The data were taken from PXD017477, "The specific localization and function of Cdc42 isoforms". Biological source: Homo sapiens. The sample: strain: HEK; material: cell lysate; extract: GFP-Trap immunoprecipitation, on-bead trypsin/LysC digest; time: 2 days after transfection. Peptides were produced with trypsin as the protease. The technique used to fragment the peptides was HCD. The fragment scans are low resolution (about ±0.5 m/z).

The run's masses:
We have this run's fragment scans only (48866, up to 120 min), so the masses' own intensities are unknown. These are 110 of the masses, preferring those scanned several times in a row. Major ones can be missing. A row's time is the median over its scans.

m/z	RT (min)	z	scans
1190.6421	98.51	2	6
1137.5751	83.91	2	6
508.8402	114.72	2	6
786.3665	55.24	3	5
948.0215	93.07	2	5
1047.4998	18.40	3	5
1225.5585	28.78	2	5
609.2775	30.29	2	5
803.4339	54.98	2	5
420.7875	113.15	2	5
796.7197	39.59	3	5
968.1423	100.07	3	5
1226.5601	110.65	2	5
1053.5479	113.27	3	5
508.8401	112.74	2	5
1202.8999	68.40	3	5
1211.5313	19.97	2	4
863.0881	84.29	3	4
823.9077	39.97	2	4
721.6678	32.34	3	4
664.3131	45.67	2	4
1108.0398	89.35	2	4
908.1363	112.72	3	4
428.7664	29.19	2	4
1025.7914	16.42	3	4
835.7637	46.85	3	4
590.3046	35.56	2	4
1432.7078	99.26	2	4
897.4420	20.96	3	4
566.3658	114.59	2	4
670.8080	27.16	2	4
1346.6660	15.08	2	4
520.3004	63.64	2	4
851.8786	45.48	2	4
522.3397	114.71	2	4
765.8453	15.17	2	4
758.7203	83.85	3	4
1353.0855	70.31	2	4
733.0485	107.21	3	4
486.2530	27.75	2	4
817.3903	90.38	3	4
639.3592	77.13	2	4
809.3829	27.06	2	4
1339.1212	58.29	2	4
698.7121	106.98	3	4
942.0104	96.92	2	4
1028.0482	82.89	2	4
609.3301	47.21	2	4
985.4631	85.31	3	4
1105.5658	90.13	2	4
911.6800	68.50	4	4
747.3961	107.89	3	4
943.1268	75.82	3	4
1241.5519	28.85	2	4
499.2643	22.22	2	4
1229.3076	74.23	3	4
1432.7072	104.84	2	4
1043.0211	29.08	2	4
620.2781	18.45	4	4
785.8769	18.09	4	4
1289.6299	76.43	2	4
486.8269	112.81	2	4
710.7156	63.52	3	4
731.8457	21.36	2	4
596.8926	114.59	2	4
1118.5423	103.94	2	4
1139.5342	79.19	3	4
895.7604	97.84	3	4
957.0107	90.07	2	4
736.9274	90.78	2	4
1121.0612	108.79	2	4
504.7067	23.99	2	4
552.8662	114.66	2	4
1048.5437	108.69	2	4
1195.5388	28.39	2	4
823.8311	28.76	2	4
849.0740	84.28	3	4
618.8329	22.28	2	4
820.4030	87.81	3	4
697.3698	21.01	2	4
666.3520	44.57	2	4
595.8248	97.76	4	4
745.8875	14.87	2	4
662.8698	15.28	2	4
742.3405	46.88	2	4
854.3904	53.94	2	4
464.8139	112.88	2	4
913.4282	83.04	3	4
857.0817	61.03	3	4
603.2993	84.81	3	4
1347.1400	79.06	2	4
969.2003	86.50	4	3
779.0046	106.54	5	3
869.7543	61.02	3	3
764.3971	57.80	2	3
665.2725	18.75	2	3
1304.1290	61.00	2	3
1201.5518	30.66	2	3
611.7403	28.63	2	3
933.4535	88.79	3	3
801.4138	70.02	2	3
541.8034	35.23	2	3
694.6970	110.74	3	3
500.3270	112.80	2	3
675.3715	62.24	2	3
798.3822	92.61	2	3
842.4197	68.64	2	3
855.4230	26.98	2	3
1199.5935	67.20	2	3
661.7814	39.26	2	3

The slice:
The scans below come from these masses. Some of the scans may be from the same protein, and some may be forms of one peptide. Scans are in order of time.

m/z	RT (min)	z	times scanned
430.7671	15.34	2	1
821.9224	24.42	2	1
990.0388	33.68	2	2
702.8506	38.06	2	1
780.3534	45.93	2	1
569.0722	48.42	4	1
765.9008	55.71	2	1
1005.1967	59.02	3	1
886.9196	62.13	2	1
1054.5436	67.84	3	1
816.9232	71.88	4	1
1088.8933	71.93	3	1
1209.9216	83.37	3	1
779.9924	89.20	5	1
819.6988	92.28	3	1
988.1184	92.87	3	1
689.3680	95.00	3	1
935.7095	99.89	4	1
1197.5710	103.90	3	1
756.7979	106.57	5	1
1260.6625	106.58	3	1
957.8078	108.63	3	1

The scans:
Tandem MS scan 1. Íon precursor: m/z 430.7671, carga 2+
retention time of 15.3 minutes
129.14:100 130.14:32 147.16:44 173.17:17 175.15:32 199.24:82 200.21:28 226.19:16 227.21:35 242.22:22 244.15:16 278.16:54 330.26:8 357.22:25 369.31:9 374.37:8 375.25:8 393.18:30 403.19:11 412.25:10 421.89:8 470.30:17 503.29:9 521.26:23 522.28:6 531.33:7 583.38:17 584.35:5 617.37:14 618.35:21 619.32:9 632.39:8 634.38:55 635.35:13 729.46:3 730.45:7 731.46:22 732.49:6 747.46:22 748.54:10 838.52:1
Rank 1: LLLKDMK, 99%
Source protein: Signal peptidase complex subunit 3 (SPCS3, P61009)
Fragment assignments: 147.16 y1, 278.16 y2, 393.18 y3, 521.26 y4, 634.38 y5, 747.46 y6, 374.37 y6^2, 227.21 b2, 583.38 b5, 129.14 y1-18, 375.25 y3-18, 503.29 y4-18, 617.37 y5-17, 729.46 y6-18, 730.45 y6-17, 199.24 a2, 421.89 prec-18^2, 522.28 y4 13C, 584.35 b5 13C, 635.35 y5 13C, 748.54 y6 13C

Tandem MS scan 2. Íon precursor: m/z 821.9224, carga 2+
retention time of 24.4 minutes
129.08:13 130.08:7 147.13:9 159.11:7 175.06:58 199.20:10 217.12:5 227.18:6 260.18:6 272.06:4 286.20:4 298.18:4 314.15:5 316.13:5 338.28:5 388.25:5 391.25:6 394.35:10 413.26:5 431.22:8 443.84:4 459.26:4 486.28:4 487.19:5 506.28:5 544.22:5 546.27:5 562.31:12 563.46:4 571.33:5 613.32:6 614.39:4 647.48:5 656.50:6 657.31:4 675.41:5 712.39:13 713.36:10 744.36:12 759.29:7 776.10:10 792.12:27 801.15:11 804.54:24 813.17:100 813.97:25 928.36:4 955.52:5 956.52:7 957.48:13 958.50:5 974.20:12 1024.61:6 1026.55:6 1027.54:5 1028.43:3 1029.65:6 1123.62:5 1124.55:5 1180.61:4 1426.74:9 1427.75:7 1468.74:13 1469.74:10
Rank 1: SSPGSVAASPSGGGGRRR, 99%
Source protein: Oxysterol-binding protein-related protein 10 (OSBPL10, Q9BXB5)
Fragment assignments: 544.22 y4, 272.06 b3, 744.36 b9, 928.36 b11, 314.15 y2-17, 1024.61 b13-18, 147.13 a2, 388.25 a5, 957.48 a12, 175.06 y1 or b2, 1468.74 y16 or b17, 813.17 prec-18^2

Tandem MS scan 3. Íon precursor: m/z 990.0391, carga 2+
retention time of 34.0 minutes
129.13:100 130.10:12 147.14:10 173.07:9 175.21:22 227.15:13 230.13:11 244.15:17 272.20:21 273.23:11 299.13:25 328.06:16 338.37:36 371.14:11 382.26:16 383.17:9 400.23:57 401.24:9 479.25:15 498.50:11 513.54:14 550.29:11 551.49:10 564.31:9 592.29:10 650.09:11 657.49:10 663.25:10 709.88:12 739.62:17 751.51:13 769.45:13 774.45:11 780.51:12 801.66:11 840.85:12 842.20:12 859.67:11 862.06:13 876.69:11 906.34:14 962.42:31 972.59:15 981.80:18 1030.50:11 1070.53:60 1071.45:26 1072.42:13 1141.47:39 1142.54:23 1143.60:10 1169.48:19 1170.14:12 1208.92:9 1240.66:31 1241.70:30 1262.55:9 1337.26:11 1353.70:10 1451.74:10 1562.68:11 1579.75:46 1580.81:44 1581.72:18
Rank 1: GIKTPEIVAPQSAHAAFNK, 99%
Source protein: Sphingosine-1-phosphate lyase 1 (SGPL1, O95470)
Fragment assignments: 147.14 y1, 550.29 y5, 1070.53 y10, 1141.47 y11, 1240.66 y12, 1353.70 y13, 1579.75 y15, 840.85 y16^2, 299.13 b3, 400.23 b4, 129.13 y1-18, 244.15 y2-17, 382.26 b4-18, 479.25 y4 or b5-18, 401.24 b4 13C, 1071.45 y10 13C, 1142.54 y11 13C, 1241.70 y12 13C, 1580.81 y15 13C

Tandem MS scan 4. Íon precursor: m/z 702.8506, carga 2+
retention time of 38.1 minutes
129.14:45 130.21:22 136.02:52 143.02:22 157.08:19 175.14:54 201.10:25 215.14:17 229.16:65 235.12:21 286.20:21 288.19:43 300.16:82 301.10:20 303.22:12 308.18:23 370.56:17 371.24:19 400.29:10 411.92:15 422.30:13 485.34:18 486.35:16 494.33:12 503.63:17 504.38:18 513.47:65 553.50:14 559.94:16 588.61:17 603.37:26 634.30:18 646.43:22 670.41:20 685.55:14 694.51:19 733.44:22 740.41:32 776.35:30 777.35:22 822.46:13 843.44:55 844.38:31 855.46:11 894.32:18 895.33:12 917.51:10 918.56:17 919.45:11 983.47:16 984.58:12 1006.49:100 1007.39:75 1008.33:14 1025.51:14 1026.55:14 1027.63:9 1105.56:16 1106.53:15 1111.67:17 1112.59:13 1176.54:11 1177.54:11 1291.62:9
Rank 1: IDAVYCHSVELR, 90%
Source protein: Neurofibromin (NF1, P21359)
Fragment assignments: 175.14 y1, 288.19 y2, 603.37 y5, 740.41 y6, 843.44 y7, 422.30 y7^2, 1006.49 y8, 1105.56 y9, 553.50 y9^2, 1176.54 y10, 1291.62 y11, 646.43 y11^2, 229.16 b2, 300.16 b3, 157.08 y1-18, 201.10 a2, 371.24 a4, 136.02 imm(Y), 844.38 y7 13C, 1007.39 y8 13C

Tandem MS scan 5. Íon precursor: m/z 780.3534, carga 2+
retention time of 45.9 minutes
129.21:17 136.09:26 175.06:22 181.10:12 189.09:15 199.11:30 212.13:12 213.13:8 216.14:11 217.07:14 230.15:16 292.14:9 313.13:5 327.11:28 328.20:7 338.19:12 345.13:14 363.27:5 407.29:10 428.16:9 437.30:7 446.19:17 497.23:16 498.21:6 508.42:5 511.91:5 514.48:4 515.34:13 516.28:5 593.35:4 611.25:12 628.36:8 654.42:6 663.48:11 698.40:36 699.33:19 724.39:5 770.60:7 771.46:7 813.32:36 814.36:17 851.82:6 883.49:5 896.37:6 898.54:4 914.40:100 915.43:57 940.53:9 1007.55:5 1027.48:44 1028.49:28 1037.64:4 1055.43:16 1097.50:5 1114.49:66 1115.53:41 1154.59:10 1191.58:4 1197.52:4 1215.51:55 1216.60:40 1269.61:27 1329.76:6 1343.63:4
Rank 1: DTQTSITDSCAVYR, 90%
Source protein: Signal recognition particle receptor subunit beta (SRPRB, Q9Y5M8)
Fragment assignments: 175.06 y1, 338.19 y2, 437.30 y3, 508.42 y4, 611.25 y5, 698.40 y6, 813.32 y7, 407.29 y7^2, 914.40 y8, 1027.48 y9, 514.48 y9^2, 1114.49 y10, 1215.51 y11, 1343.63 y12, 217.07 b2, 345.13 b3, 446.19 b4, 593.35 y5-18, 896.37 y8-18, 1097.50 y10-17, 1197.52 y11-18, 663.48 y12-18^2, 199.11 b2-18, 327.11 b3-18, 428.16 b4-18, 515.34 b5-18, 628.36 b6-18, 189.09 a2, 136.09 imm(Y), 699.33 y6 13C, 814.36 y7 13C, 915.43 y8 13C, 1028.49 y9 13C, 1115.53 y10 13C, 1216.60 y11 13C

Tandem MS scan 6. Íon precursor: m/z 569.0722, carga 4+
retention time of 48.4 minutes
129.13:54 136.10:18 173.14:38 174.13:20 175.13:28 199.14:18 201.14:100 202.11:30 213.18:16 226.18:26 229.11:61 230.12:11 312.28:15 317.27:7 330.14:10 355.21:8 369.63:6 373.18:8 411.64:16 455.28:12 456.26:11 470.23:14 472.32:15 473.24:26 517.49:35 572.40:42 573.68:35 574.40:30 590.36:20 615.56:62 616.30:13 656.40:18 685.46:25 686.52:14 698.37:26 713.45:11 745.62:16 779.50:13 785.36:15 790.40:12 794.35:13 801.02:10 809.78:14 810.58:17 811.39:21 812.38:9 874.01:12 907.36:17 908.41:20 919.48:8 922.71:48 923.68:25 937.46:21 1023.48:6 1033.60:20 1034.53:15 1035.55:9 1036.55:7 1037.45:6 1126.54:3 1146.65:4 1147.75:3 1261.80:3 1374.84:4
Rank 1: VETVPKEDLDLPNHLVGLKR as its M+1 isotope, 99%
Source protein: DNA polymerase epsilon catalytic subunit A (POLE, Q07864)
Fragment assignments: 175.13 y1, 473.24 y4, 572.40 y5, 685.46 y6, 1033.60 y9, 517.49 y9^2, 1146.65 y10, 573.68 y10^2, 1261.80 y11, 1374.84 y12, 745.62 y13^2, 874.01 y15^2, 922.71 y16^2, 615.56 y16^3, 229.11 b2, 330.14 b3, 1126.54 b10, 794.35 b14^2, 455.28 y4-18, 801.02 y14-18^2, 785.36 b14-18^2, 201.14 a2, 686.52 y6 13C, 1034.53 y9 13C, 1147.75 y10 13C

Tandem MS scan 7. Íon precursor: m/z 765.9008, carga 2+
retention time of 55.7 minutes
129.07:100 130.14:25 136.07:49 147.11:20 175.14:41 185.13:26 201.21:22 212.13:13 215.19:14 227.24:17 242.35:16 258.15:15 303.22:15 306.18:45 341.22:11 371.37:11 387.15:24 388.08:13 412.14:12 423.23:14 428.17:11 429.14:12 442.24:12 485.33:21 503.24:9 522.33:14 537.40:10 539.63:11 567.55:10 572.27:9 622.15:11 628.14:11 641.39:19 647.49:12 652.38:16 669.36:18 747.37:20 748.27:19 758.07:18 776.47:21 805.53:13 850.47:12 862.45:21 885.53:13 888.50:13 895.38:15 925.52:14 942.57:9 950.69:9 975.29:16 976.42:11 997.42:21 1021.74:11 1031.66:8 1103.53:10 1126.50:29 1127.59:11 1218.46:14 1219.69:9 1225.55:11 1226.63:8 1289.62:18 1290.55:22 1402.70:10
Rank 1: KIADQLDNIVDMR, 99%
Source protein: DNA polymerase epsilon catalytic subunit A (POLE, Q07864)
Fragment assignments: 175.14 y1, 306.18 y2, 747.37 y6, 862.45 y7, 1103.53 y9, 1218.46 y10, 1289.62 y11, 1402.70 y12, 242.35 b2, 428.17 b4, 669.36 b6, 1225.55 b11, 503.24 y4-17, 652.38 b6-17, 641.39 a6, 1226.63 b11 13C

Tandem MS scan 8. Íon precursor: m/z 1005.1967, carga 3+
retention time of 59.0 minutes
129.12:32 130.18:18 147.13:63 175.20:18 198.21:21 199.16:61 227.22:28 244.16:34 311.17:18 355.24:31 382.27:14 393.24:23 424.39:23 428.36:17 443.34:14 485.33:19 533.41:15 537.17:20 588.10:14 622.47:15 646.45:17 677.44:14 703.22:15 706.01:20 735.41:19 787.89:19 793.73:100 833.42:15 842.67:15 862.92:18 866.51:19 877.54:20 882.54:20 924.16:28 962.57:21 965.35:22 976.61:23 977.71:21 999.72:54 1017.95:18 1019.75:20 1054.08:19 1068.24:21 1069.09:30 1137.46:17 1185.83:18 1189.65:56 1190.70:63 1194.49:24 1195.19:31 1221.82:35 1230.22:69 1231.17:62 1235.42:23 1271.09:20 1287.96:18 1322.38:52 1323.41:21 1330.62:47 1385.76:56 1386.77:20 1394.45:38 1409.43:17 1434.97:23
Rank 1: ILQSIANHVLFTKEEHMRPFNDFVK, 99%
Source protein: Neurofibromin (NF1, P21359)
Fragment assignments: 147.13 y1, 393.24 y3, 622.47 y5, 866.51 y7, 1019.75 y16^2, 1069.09 y17^2, 1137.46 y18^2, 1194.49 y19^2, 1230.22 y20^2, 1330.62 y22^2, 1394.45 y23^2, 227.22 b2, 355.24 b3, 877.54 b8, 976.61 b9, 862.92 b15^2, 129.12 y1-18, 1185.83 y19-18^2, 199.16 a2

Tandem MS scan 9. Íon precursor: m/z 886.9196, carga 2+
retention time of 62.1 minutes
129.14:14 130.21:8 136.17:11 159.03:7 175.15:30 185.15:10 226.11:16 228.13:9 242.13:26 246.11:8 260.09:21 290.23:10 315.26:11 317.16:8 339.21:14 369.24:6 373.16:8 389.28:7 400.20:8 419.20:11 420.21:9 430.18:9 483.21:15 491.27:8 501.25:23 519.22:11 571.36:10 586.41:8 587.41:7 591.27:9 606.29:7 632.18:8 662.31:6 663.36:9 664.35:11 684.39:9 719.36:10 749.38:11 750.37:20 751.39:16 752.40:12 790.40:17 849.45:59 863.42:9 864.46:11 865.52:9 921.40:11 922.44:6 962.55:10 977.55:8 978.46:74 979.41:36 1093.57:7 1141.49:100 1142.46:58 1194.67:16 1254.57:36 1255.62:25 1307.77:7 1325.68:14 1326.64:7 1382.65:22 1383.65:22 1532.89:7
Rank 1: TTGMGAIYGMAQTTVDR, 99%
Source protein: Sphingosine-1-phosphate lyase 1 (SGPL1, O95470)
Fragment assignments: 175.15 y1, 290.23 y2, 389.28 y3, 591.27 y5, 719.36 y6, 790.40 y7, 921.40 y8, 978.46 y9, 1141.49 y10, 571.36 y10^2, 1254.57 y11, 1325.68 y12, 663.36 y12^2, 1382.65 y13, 260.09 b3, 519.22 b6, 632.18 b7, 1307.77 y12-18, 185.15 b2-18, 242.13 b3-18, 373.16 b4-18, 430.18 b5-18, 501.25 b6-18, 491.27 a6, 136.17 imm(Y), 922.44 y8 13C, 979.41 y9 13C, 1142.46 y10 13C, 1255.62 y11 13C, 1326.64 y12 13C, 1383.65 y13 13C

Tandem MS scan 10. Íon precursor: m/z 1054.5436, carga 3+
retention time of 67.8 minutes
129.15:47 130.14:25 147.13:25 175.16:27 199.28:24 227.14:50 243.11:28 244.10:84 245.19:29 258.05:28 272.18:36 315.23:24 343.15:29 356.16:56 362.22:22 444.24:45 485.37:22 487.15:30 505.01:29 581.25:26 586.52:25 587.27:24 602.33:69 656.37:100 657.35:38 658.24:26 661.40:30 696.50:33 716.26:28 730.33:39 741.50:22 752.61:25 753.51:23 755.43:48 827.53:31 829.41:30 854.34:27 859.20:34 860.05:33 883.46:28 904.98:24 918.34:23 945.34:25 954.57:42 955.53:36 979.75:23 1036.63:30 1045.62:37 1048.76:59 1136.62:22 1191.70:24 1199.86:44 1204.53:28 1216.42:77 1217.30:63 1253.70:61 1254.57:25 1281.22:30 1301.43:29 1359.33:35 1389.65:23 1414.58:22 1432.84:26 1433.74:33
Rank 1: PEEMDKPLISLHLVDSDSSLAKVPDEAPK as its M+1 isotope, 99%
Source protein: Metalloreductase STEAP3 (STEAP3, Q658P3)
Fragment assignments: 147.13 y1, 244.10 y2, 315.23 y3, 444.24 y4, 656.37 y6, 755.43 y7, 883.46 y8, 954.57 y9, 829.41 y16^2, 1216.42 y23^2, 227.14 b2, 356.16 b3, 487.15 b4, 602.33 b5, 730.33 b6, 827.53 b7, 1253.70 b11, 752.61 b13^2, 1359.33 b25^2, 129.15 y1-18, 1136.62 y11-18, 657.35 y6 13C, 1254.57 b11 13C

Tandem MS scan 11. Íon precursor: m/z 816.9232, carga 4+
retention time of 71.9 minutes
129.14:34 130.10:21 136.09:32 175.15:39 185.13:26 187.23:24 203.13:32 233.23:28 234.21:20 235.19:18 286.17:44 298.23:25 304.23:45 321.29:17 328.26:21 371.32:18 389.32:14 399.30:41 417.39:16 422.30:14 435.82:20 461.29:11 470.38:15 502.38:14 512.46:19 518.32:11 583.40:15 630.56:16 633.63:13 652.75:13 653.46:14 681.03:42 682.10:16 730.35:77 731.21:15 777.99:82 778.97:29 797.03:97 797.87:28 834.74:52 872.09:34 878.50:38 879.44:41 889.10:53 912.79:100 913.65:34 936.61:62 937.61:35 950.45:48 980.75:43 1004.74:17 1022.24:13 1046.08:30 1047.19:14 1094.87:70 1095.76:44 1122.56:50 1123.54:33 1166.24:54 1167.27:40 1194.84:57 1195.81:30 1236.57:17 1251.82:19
Rank 1: MATLLAYLGPPEHKPVADTHWSSLNLTSSK, 99%
Source protein: Neurofibromin (NF1, P21359)
Fragment assignments: 321.29 y3, 422.30 y4, 936.61 y9, 1122.56 y10, 630.56 y11^2, 681.03 y12^2, 872.09 y16^2, 1004.74 y18^2, 1166.24 y21^2, 777.99 y21^3, 1194.84 y22^2, 797.03 y22^3, 834.74 y23^3, 889.10 y24^3, 912.79 y25^3, 950.45 y26^3, 203.13 b2, 304.23 b3, 417.39 b4, 129.14 y1-18, 518.32 y5-17, 185.13 b2-18, 286.17 b3-18, 399.30 b4-18, 512.46 b5-18, 583.40 b6-18, 175.15 a2, 389.32 a4, 502.38 a5, 136.09 imm(Y), 937.61 y9 13C, 1123.54 y10 13C

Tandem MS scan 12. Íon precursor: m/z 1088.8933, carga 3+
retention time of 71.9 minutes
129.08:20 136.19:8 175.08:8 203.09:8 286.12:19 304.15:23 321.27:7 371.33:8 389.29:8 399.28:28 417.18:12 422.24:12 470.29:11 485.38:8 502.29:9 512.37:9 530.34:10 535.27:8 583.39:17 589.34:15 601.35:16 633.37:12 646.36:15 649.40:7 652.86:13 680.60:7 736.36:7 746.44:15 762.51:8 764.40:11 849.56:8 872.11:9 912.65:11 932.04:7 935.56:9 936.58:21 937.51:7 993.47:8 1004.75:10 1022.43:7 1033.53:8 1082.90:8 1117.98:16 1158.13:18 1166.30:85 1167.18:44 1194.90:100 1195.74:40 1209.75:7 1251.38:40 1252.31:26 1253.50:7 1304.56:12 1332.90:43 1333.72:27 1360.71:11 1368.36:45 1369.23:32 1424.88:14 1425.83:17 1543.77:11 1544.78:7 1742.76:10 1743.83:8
Same neutral mass as scan 11, in a different charge state and at about the same time. Recurring here: that scan's y3, y4, y9, y16^2, y18^2, y21^2, y22^2 and y25^3.
Rank 1: MATLLAYLGPPEHKPVADTHWSSLNLTSSK, 99%
Source protein: Neurofibromin (NF1, P21359)
Fragment assignments: 321.27 y3, 422.24 y4, 535.27 y5, 649.40 y6, 762.51 y7, 849.56 y8, 936.58 y9, 1360.71 y12, 1742.76 y16, 872.11 y16^2, 1004.75 y18^2, 1117.98 y20^2, 1166.30 y21^2, 1194.90 y22^2, 1251.38 y23^2, 1332.90 y24^2, 1368.36 y25^2, 912.65 y25^3, 1424.88 y26^2, 203.09 b2, 304.15 b3, 417.18 b4, 530.34 b5, 601.35 b6, 764.40 b7, 129.08 y1-18, 286.12 b3-18, 399.28 b4-18, 512.37 b5-18, 583.39 b6-18, 746.44 b7-18, 175.08 a2, 389.29 a4, 502.29 a5, 736.36 a7, 1082.90 prec-18^3, 136.19 imm(Y), 937.51 y9 13C, 1743.83 y16 13C

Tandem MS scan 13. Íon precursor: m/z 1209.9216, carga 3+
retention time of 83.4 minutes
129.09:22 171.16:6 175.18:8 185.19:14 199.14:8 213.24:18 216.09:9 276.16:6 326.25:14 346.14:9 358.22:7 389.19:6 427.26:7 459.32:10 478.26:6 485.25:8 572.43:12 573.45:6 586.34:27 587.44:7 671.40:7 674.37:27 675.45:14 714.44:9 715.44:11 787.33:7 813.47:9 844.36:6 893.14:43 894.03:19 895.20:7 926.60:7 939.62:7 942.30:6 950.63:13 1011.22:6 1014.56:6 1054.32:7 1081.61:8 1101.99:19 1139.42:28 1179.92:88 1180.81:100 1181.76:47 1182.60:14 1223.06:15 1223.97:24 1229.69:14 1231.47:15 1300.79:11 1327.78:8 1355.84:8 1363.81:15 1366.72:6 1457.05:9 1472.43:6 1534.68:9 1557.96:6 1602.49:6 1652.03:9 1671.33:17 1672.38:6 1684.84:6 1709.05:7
Rank 1: IVITSSDWQHVSFEVDPTRLEPSESLEENQR, 90%
Source protein: Neurofibromin (NF1, P21359)
Fragment assignments: 175.18 y1, 844.36 y14^2, 893.14 y15^2, 950.63 y16^2, 1231.47 y21^2, 1363.81 y23^2, 1457.05 y24^2, 1557.96 y26^2, 1652.03 y28^2, 1101.99 y28^3, 1139.42 y29^3, 213.24 b2, 326.25 b3, 427.26 b4, 185.19 a2

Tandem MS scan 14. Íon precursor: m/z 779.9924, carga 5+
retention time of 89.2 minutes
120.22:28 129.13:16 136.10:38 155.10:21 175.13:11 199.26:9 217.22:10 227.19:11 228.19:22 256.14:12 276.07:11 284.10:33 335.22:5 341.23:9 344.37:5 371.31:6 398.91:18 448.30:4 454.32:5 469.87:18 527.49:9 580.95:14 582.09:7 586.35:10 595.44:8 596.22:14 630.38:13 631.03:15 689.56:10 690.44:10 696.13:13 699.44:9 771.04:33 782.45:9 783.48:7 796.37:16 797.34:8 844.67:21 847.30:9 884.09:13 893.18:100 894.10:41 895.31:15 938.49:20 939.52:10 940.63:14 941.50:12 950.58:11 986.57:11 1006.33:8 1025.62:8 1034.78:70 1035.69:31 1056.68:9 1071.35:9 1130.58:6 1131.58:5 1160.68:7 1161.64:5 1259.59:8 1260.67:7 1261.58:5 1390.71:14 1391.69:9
Rank 1: LNLLQSHPQEVMYFQPGEPFGSVEDDHIPFLRR, 99%
Source protein: Glutaminyl-peptide cyclotransferase-like protein (QPCTL, Q9NXS2)
Fragment assignments: 175.13 y1, 938.49 y7, 469.87 y7^2, 527.49 y8^2, 771.04 y13^2, 844.67 y14^2, 893.18 y15^2, 1034.78 y18^2, 228.19 b2, 341.23 b3, 454.32 b4, 335.22 b6^2, 1160.68 b10, 580.95 b10^2, 1259.59 b11, 630.38 b11^2, 1390.71 b12, 696.13 b12^2, 1056.68 b18^2, 120.22 imm(F), 136.10 imm(Y), 939.52 y7 13C, 1161.64 b10 13C, 1260.67 b11 13C, 1391.69 b12 13C

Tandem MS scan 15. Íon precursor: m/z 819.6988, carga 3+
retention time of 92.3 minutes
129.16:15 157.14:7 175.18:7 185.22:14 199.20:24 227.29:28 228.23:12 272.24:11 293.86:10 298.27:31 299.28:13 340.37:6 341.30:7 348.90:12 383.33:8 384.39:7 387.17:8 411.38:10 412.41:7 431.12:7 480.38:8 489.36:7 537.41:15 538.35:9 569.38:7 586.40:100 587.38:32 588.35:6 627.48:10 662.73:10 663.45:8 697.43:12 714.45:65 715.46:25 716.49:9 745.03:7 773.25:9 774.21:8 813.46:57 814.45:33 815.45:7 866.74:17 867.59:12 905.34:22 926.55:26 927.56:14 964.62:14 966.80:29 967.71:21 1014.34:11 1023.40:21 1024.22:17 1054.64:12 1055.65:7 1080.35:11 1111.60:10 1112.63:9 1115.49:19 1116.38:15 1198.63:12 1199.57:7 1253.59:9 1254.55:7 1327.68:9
Rank 1: no confident match

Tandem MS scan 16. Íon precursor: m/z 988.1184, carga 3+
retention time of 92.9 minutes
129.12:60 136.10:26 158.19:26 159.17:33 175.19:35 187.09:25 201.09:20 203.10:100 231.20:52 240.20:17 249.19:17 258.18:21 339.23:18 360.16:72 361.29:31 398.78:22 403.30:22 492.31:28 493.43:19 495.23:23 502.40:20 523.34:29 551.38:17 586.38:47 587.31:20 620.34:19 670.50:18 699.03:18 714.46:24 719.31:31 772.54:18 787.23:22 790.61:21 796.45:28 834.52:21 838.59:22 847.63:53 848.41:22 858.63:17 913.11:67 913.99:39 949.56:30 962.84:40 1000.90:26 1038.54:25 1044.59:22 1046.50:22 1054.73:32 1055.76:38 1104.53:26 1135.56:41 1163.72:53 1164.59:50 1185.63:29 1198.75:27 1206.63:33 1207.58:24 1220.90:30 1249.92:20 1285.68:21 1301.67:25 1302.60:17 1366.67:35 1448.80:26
Rank 1: MVEYLTDWVMGTSNQAADDDVKCLTR as its M+1 isotope, 75%; MVEYLTDWVMGTSNQ[+0.9840]AADDDVKCLTR, 5%; MVEYLTDWVMGTSN[+0.9840]QAADDDVKCLTR, 5%
Source protein: Neurofibromin (NF1, P21359)
Fragment assignments for the first candidate: 175.19 y1, 492.31 y4, 620.34 y5, 834.52 y7, 949.56 y8, 1135.56 y10, 1206.63 y11, 1448.80 y13, 847.63 y16^2, 913.11 y17^2, 962.84 y18^2, 1055.76 y19^2, 1163.72 y21^2, 1301.67 y23^2, 231.20 b2, 360.16 b3, 523.34 b4, 1038.54 b8, 158.19 y1-17, 258.18 y2-18, 838.59 y16-18^2, 203.10 a2, 495.23 a4, 719.31 y6 or b6-18, 1046.50 y9-18 or y19-18^2, 136.10 imm(Y), 159.17 imm(W), 1207.58 y11 13C

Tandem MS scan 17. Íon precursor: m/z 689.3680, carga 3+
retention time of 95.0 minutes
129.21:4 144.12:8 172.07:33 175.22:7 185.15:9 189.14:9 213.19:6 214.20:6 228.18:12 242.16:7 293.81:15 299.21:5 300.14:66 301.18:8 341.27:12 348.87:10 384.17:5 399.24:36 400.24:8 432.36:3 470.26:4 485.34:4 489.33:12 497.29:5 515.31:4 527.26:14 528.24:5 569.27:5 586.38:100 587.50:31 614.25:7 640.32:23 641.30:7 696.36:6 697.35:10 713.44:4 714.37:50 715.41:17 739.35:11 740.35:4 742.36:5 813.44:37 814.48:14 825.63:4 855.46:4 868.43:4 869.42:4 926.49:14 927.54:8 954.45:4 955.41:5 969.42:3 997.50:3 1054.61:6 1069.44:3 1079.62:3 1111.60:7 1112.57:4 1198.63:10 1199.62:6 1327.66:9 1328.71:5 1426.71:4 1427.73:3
Rank 1: no confident match

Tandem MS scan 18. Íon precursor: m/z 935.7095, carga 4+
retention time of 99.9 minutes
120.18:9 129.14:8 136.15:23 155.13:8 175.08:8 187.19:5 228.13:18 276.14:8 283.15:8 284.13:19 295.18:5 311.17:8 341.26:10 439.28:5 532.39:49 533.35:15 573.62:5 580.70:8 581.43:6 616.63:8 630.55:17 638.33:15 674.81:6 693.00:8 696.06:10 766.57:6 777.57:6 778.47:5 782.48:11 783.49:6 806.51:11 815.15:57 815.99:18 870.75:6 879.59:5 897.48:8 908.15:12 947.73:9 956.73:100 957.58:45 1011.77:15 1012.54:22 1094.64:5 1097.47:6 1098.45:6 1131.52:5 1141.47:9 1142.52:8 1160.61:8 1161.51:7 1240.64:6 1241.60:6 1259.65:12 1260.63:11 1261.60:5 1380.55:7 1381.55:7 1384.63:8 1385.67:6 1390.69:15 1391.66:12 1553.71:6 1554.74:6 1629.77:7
Compared with scan 14, the neutral mass is about 156.12 Da lighter. Recurring here: scan 14's b2, b3, b10, b11, b11^2, b12, b12^2 and y1. Moved by the same mass, divided by the ion's charge: that scan's y7 to 782.48 (y6 here), y13^2 to 693.00 (y12^2 here), y14^2 to 766.57 (y13^2 here), y15^2 to 815.15 (y14^2 here), y18^2 to 956.73 (y17^2 here).
Rank 1: LNLLQSHPQEVMYFQPGEPFGSVEDDHIPFLR, 99%
Source protein: Glutaminyl-peptide cyclotransferase-like protein (QPCTL, Q9NXS2)
Fragment assignments: 175.08 y1, 532.39 y4, 782.48 y6, 897.48 y7, 1012.54 y8, 1141.47 y9, 1240.64 y10, 1384.63 y12, 693.00 y12^2, 766.57 y13^2, 815.15 y14^2, 908.15 y16^2, 956.73 y17^2, 638.33 y17^3, 228.13 b2, 341.26 b3, 806.51 b7, 1160.61 b10, 1259.65 b11, 630.55 b11^2, 1390.69 b12, 696.06 b12^2, 1553.71 b13, 777.57 b13^2, 947.73 y17-18^2, 1011.77 y18-18^2, 120.18 imm(F), 136.15 imm(Y), 533.35 y4 13C, 783.49 y6 13C, 1260.63 b11 13C, 1385.67 y12 13C, 1391.66 b12 13C, 1554.74 b13 13C

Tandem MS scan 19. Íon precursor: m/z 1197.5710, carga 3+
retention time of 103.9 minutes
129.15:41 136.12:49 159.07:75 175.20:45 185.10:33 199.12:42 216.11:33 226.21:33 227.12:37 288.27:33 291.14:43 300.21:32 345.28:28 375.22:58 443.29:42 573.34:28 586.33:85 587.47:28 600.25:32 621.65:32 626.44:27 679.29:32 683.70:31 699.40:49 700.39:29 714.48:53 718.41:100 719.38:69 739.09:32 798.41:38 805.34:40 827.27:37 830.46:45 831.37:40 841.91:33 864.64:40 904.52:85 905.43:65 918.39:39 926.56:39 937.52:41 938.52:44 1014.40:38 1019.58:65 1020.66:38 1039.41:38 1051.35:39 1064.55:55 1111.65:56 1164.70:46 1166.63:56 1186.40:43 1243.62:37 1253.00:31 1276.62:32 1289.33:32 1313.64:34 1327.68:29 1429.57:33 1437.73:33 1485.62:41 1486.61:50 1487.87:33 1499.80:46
Rank 1: WFEHVQETKPTIMVTYNGDFFDWPFVEAR as its M+1 isotope, 85%; WFEHVQETKPTIMVTYN[+0.9840]GDFFDWPFVEAR, 5%
Source protein: DNA polymerase epsilon catalytic subunit A (POLE, Q07864)
Fragment assignments for the first candidate: 175.20 y1, 375.22 y3, 718.41 y6, 904.52 y7, 1019.58 y8, 1166.63 y9, 1313.64 y10, 600.25 b4, 699.40 b5, 938.52 b7-18, 1485.62 y12 or b24^2, 136.12 imm(Y), 159.07 imm(W), 1020.66 y8 13C

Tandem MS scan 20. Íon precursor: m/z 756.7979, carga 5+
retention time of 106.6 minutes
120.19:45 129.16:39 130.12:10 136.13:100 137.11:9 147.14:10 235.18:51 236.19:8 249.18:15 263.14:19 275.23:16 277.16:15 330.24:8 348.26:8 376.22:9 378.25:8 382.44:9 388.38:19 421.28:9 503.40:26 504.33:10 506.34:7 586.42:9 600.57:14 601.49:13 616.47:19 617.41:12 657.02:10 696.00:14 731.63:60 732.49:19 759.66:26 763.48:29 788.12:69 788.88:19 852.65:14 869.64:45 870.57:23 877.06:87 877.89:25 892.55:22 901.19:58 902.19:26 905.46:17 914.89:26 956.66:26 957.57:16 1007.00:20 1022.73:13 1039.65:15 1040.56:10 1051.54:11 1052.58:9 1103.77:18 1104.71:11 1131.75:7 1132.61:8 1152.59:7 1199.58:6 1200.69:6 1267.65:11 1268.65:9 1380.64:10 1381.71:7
Rank 1: YVDQGGNKRPGAFAIYLEPWHLDIFEFLDLKK, 99%
Source protein: Ribonucleoside-diphosphate reductase large subunit (RRM1, P23921)
Fragment assignments: 147.14 y1, 275.23 y2, 388.38 y3, 503.40 y4, 616.47 y5, 763.48 y6, 382.44 y6^2, 892.55 y7, 1039.65 y8, 1152.59 y9, 1267.65 y10, 759.66 y12^2, 852.65 y13^2, 901.19 y14^2, 1103.77 y17^2, 263.14 b2, 378.25 b3, 506.34 b4, 696.00 b13^2, 731.63 b14^2, 788.12 b15^2, 869.64 b16^2, 877.06 b23^3, 1131.75 b29^3, 129.16 y1-18, 235.18 a2, 120.19 imm(F), 136.13 imm(Y), 504.33 y4 13C, 1040.56 y8 13C, 1268.65 y10 13C

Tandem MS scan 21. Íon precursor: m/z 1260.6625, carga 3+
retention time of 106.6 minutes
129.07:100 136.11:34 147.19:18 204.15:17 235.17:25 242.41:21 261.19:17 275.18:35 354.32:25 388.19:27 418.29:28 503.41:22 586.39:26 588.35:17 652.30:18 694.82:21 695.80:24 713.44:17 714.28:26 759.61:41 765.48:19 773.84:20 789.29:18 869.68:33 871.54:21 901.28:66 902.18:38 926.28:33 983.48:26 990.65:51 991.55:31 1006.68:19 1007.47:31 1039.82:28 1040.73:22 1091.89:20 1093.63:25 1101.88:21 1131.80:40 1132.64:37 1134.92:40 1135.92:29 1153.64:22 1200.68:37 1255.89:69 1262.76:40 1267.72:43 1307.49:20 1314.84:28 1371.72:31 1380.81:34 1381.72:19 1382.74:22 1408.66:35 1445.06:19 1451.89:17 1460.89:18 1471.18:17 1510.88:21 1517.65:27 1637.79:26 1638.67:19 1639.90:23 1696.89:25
The same neutral mass as scan 20, at another charge and at about the same time. The peaks in common include scan 20's b16^2, y1, y2, y3, y4, y10, y12^2 and y14^2.
Rank 1: YVDQGGNKRPGAFAIYLEPWHLDIFEFLDLKK, 99%
Source protein: Ribonucleoside-diphosphate reductase large subunit (RRM1, P23921)
Fragment assignments: 147.19 y1, 275.18 y2, 388.19 y3, 503.41 y4, 1267.72 y10, 1380.81 y11, 1517.65 y12, 759.61 y12^2, 901.28 y14^2, 773.84 y18^3, 1637.79 y28^2, 1134.92 y29^3, 695.80 b13^2, 869.68 b16^2, 926.28 b17^2, 990.65 b18^2, 1200.68 b21^2, 1314.84 b23^2, 1445.06 b25^2, 1006.68 b26^3, 1093.63 b28^3, 1696.89 b29^2, 129.07 y1-18, 235.17 a2, 1131.80 b29^3 or b20^2, 136.11 imm(Y)

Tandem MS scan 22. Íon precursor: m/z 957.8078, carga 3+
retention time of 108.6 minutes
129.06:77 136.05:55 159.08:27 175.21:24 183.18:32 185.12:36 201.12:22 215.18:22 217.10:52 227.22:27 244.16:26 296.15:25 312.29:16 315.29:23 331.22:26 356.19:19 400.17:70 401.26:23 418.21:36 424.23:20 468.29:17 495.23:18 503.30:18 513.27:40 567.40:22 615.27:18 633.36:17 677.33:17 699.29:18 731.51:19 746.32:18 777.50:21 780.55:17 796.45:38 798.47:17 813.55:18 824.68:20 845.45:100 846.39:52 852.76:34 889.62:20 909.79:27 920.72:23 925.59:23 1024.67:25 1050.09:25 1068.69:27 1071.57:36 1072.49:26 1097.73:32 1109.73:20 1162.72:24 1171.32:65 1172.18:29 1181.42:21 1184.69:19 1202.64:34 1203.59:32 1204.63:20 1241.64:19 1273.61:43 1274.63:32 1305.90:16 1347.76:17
Rank 1: SENSIFFEVDGPYLAMILPASKEEGK, 99%
Source protein: DNA polymerase epsilon catalytic subunit A (POLE, Q07864)
Fragment assignments: 677.33 y6, 845.45 y8, 1071.57 y10, 1202.64 y11, 1273.61 y12, 852.76 y16^2, 1097.73 y20^2, 1171.32 y21^2, 217.10 b2, 331.22 b3, 418.21 b4, 129.06 y1-18, 1184.69 y11-18, 400.17 b4-18, 513.27 b5-18, 136.05 imm(Y), 401.26 b4-18 13C, 846.39 y8 13C, 1072.49 y10 13C, 1203.59 y11 13C, 1274.63 y12 13C

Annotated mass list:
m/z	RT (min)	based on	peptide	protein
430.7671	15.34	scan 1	LLLKDMK	SPCS3
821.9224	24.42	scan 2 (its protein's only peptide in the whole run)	SSPGSVAASPSGGGGRRR	OSBPL10 (rests on one peptide)
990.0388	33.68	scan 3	GIKTPEIVAPQSAHAAFNK	SGPL1
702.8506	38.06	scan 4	IDAVYCHSVELR	NF1
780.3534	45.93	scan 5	DTQTSITDSCAVYR	SRPRB
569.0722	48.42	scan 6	VETVPKEDLDLPNHLVGLKR as its M+1 isotope	POLE
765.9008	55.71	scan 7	KIADQLDNIVDMR	POLE
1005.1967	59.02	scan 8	ILQSIANHVLFTKEEHMRPFNDFVK	NF1
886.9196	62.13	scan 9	TTGMGAIYGMAQTTVDR	SGPL1
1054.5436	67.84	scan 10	PEEMDKPLISLHLVDSDSSLAKVPDEAPK as its M+1 isotope	STEAP3
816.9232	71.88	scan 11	MATLLAYLGPPEHKPVADTHWSSLNLTSSK	NF1
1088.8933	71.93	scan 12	MATLLAYLGPPEHKPVADTHWSSLNLTSSK	NF1
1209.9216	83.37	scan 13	IVITSSDWQHVSFEVDPTRLEPSESLEENQR	NF1
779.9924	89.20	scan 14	LNLLQSHPQEVMYFQPGEPFGSVEDDHIPFLRR	QPCTL
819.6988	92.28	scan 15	unknown	-
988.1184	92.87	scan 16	MVEYLTDWVMGTSNQAADDDVKCLTR as its M+1 isotope (modification uncertain)	NF1
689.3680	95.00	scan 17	unknown	-
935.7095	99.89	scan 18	LNLLQSHPQEVMYFQPGEPFGSVEDDHIPFLR	QPCTL
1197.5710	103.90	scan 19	WFEHVQETKPTIMVTYNGDFFDWPFVEAR as its M+1 isotope	POLE
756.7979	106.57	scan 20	YVDQGGNKRPGAFAIYLEPWHLDIFEFLDLKK	RRM1
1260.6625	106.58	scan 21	YVDQGGNKRPGAFAIYLEPWHLDIFEFLDLKK	RRM1
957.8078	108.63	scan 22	SENSIFFEVDGPYLAMILPASKEEGK	POLE

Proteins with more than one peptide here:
- Scans 3 and 9: 2 peptides of Sphingosine-1-phosphate lyase 1 (SGPL1, O95470). These scans cover residues 229-247 and 519-535 of its 568 residues.
- Scans 4, 8, 11, 12, 13 and 16: 5 peptides of Neurofibromin (NF1, P21359). These scans cover residues 429-440, 1041-1066, 1307-1337, 1445-1469 and 1539-1568 of its 2839 residues.
- Scans 6, 7, 19 and 22: 4 peptides of DNA polymerase epsilon catalytic subunit A (POLE, Q07864). These scans cover residues 131-150, 210-222, 347-375 and 925-950 of its 2286 residues.
- Scans 14 and 18: 2 peptides of Glutaminyl-peptide cyclotransferase-like protein (QPCTL, Q9NXS2). These scans cover residues 302-334 of its 382 residues.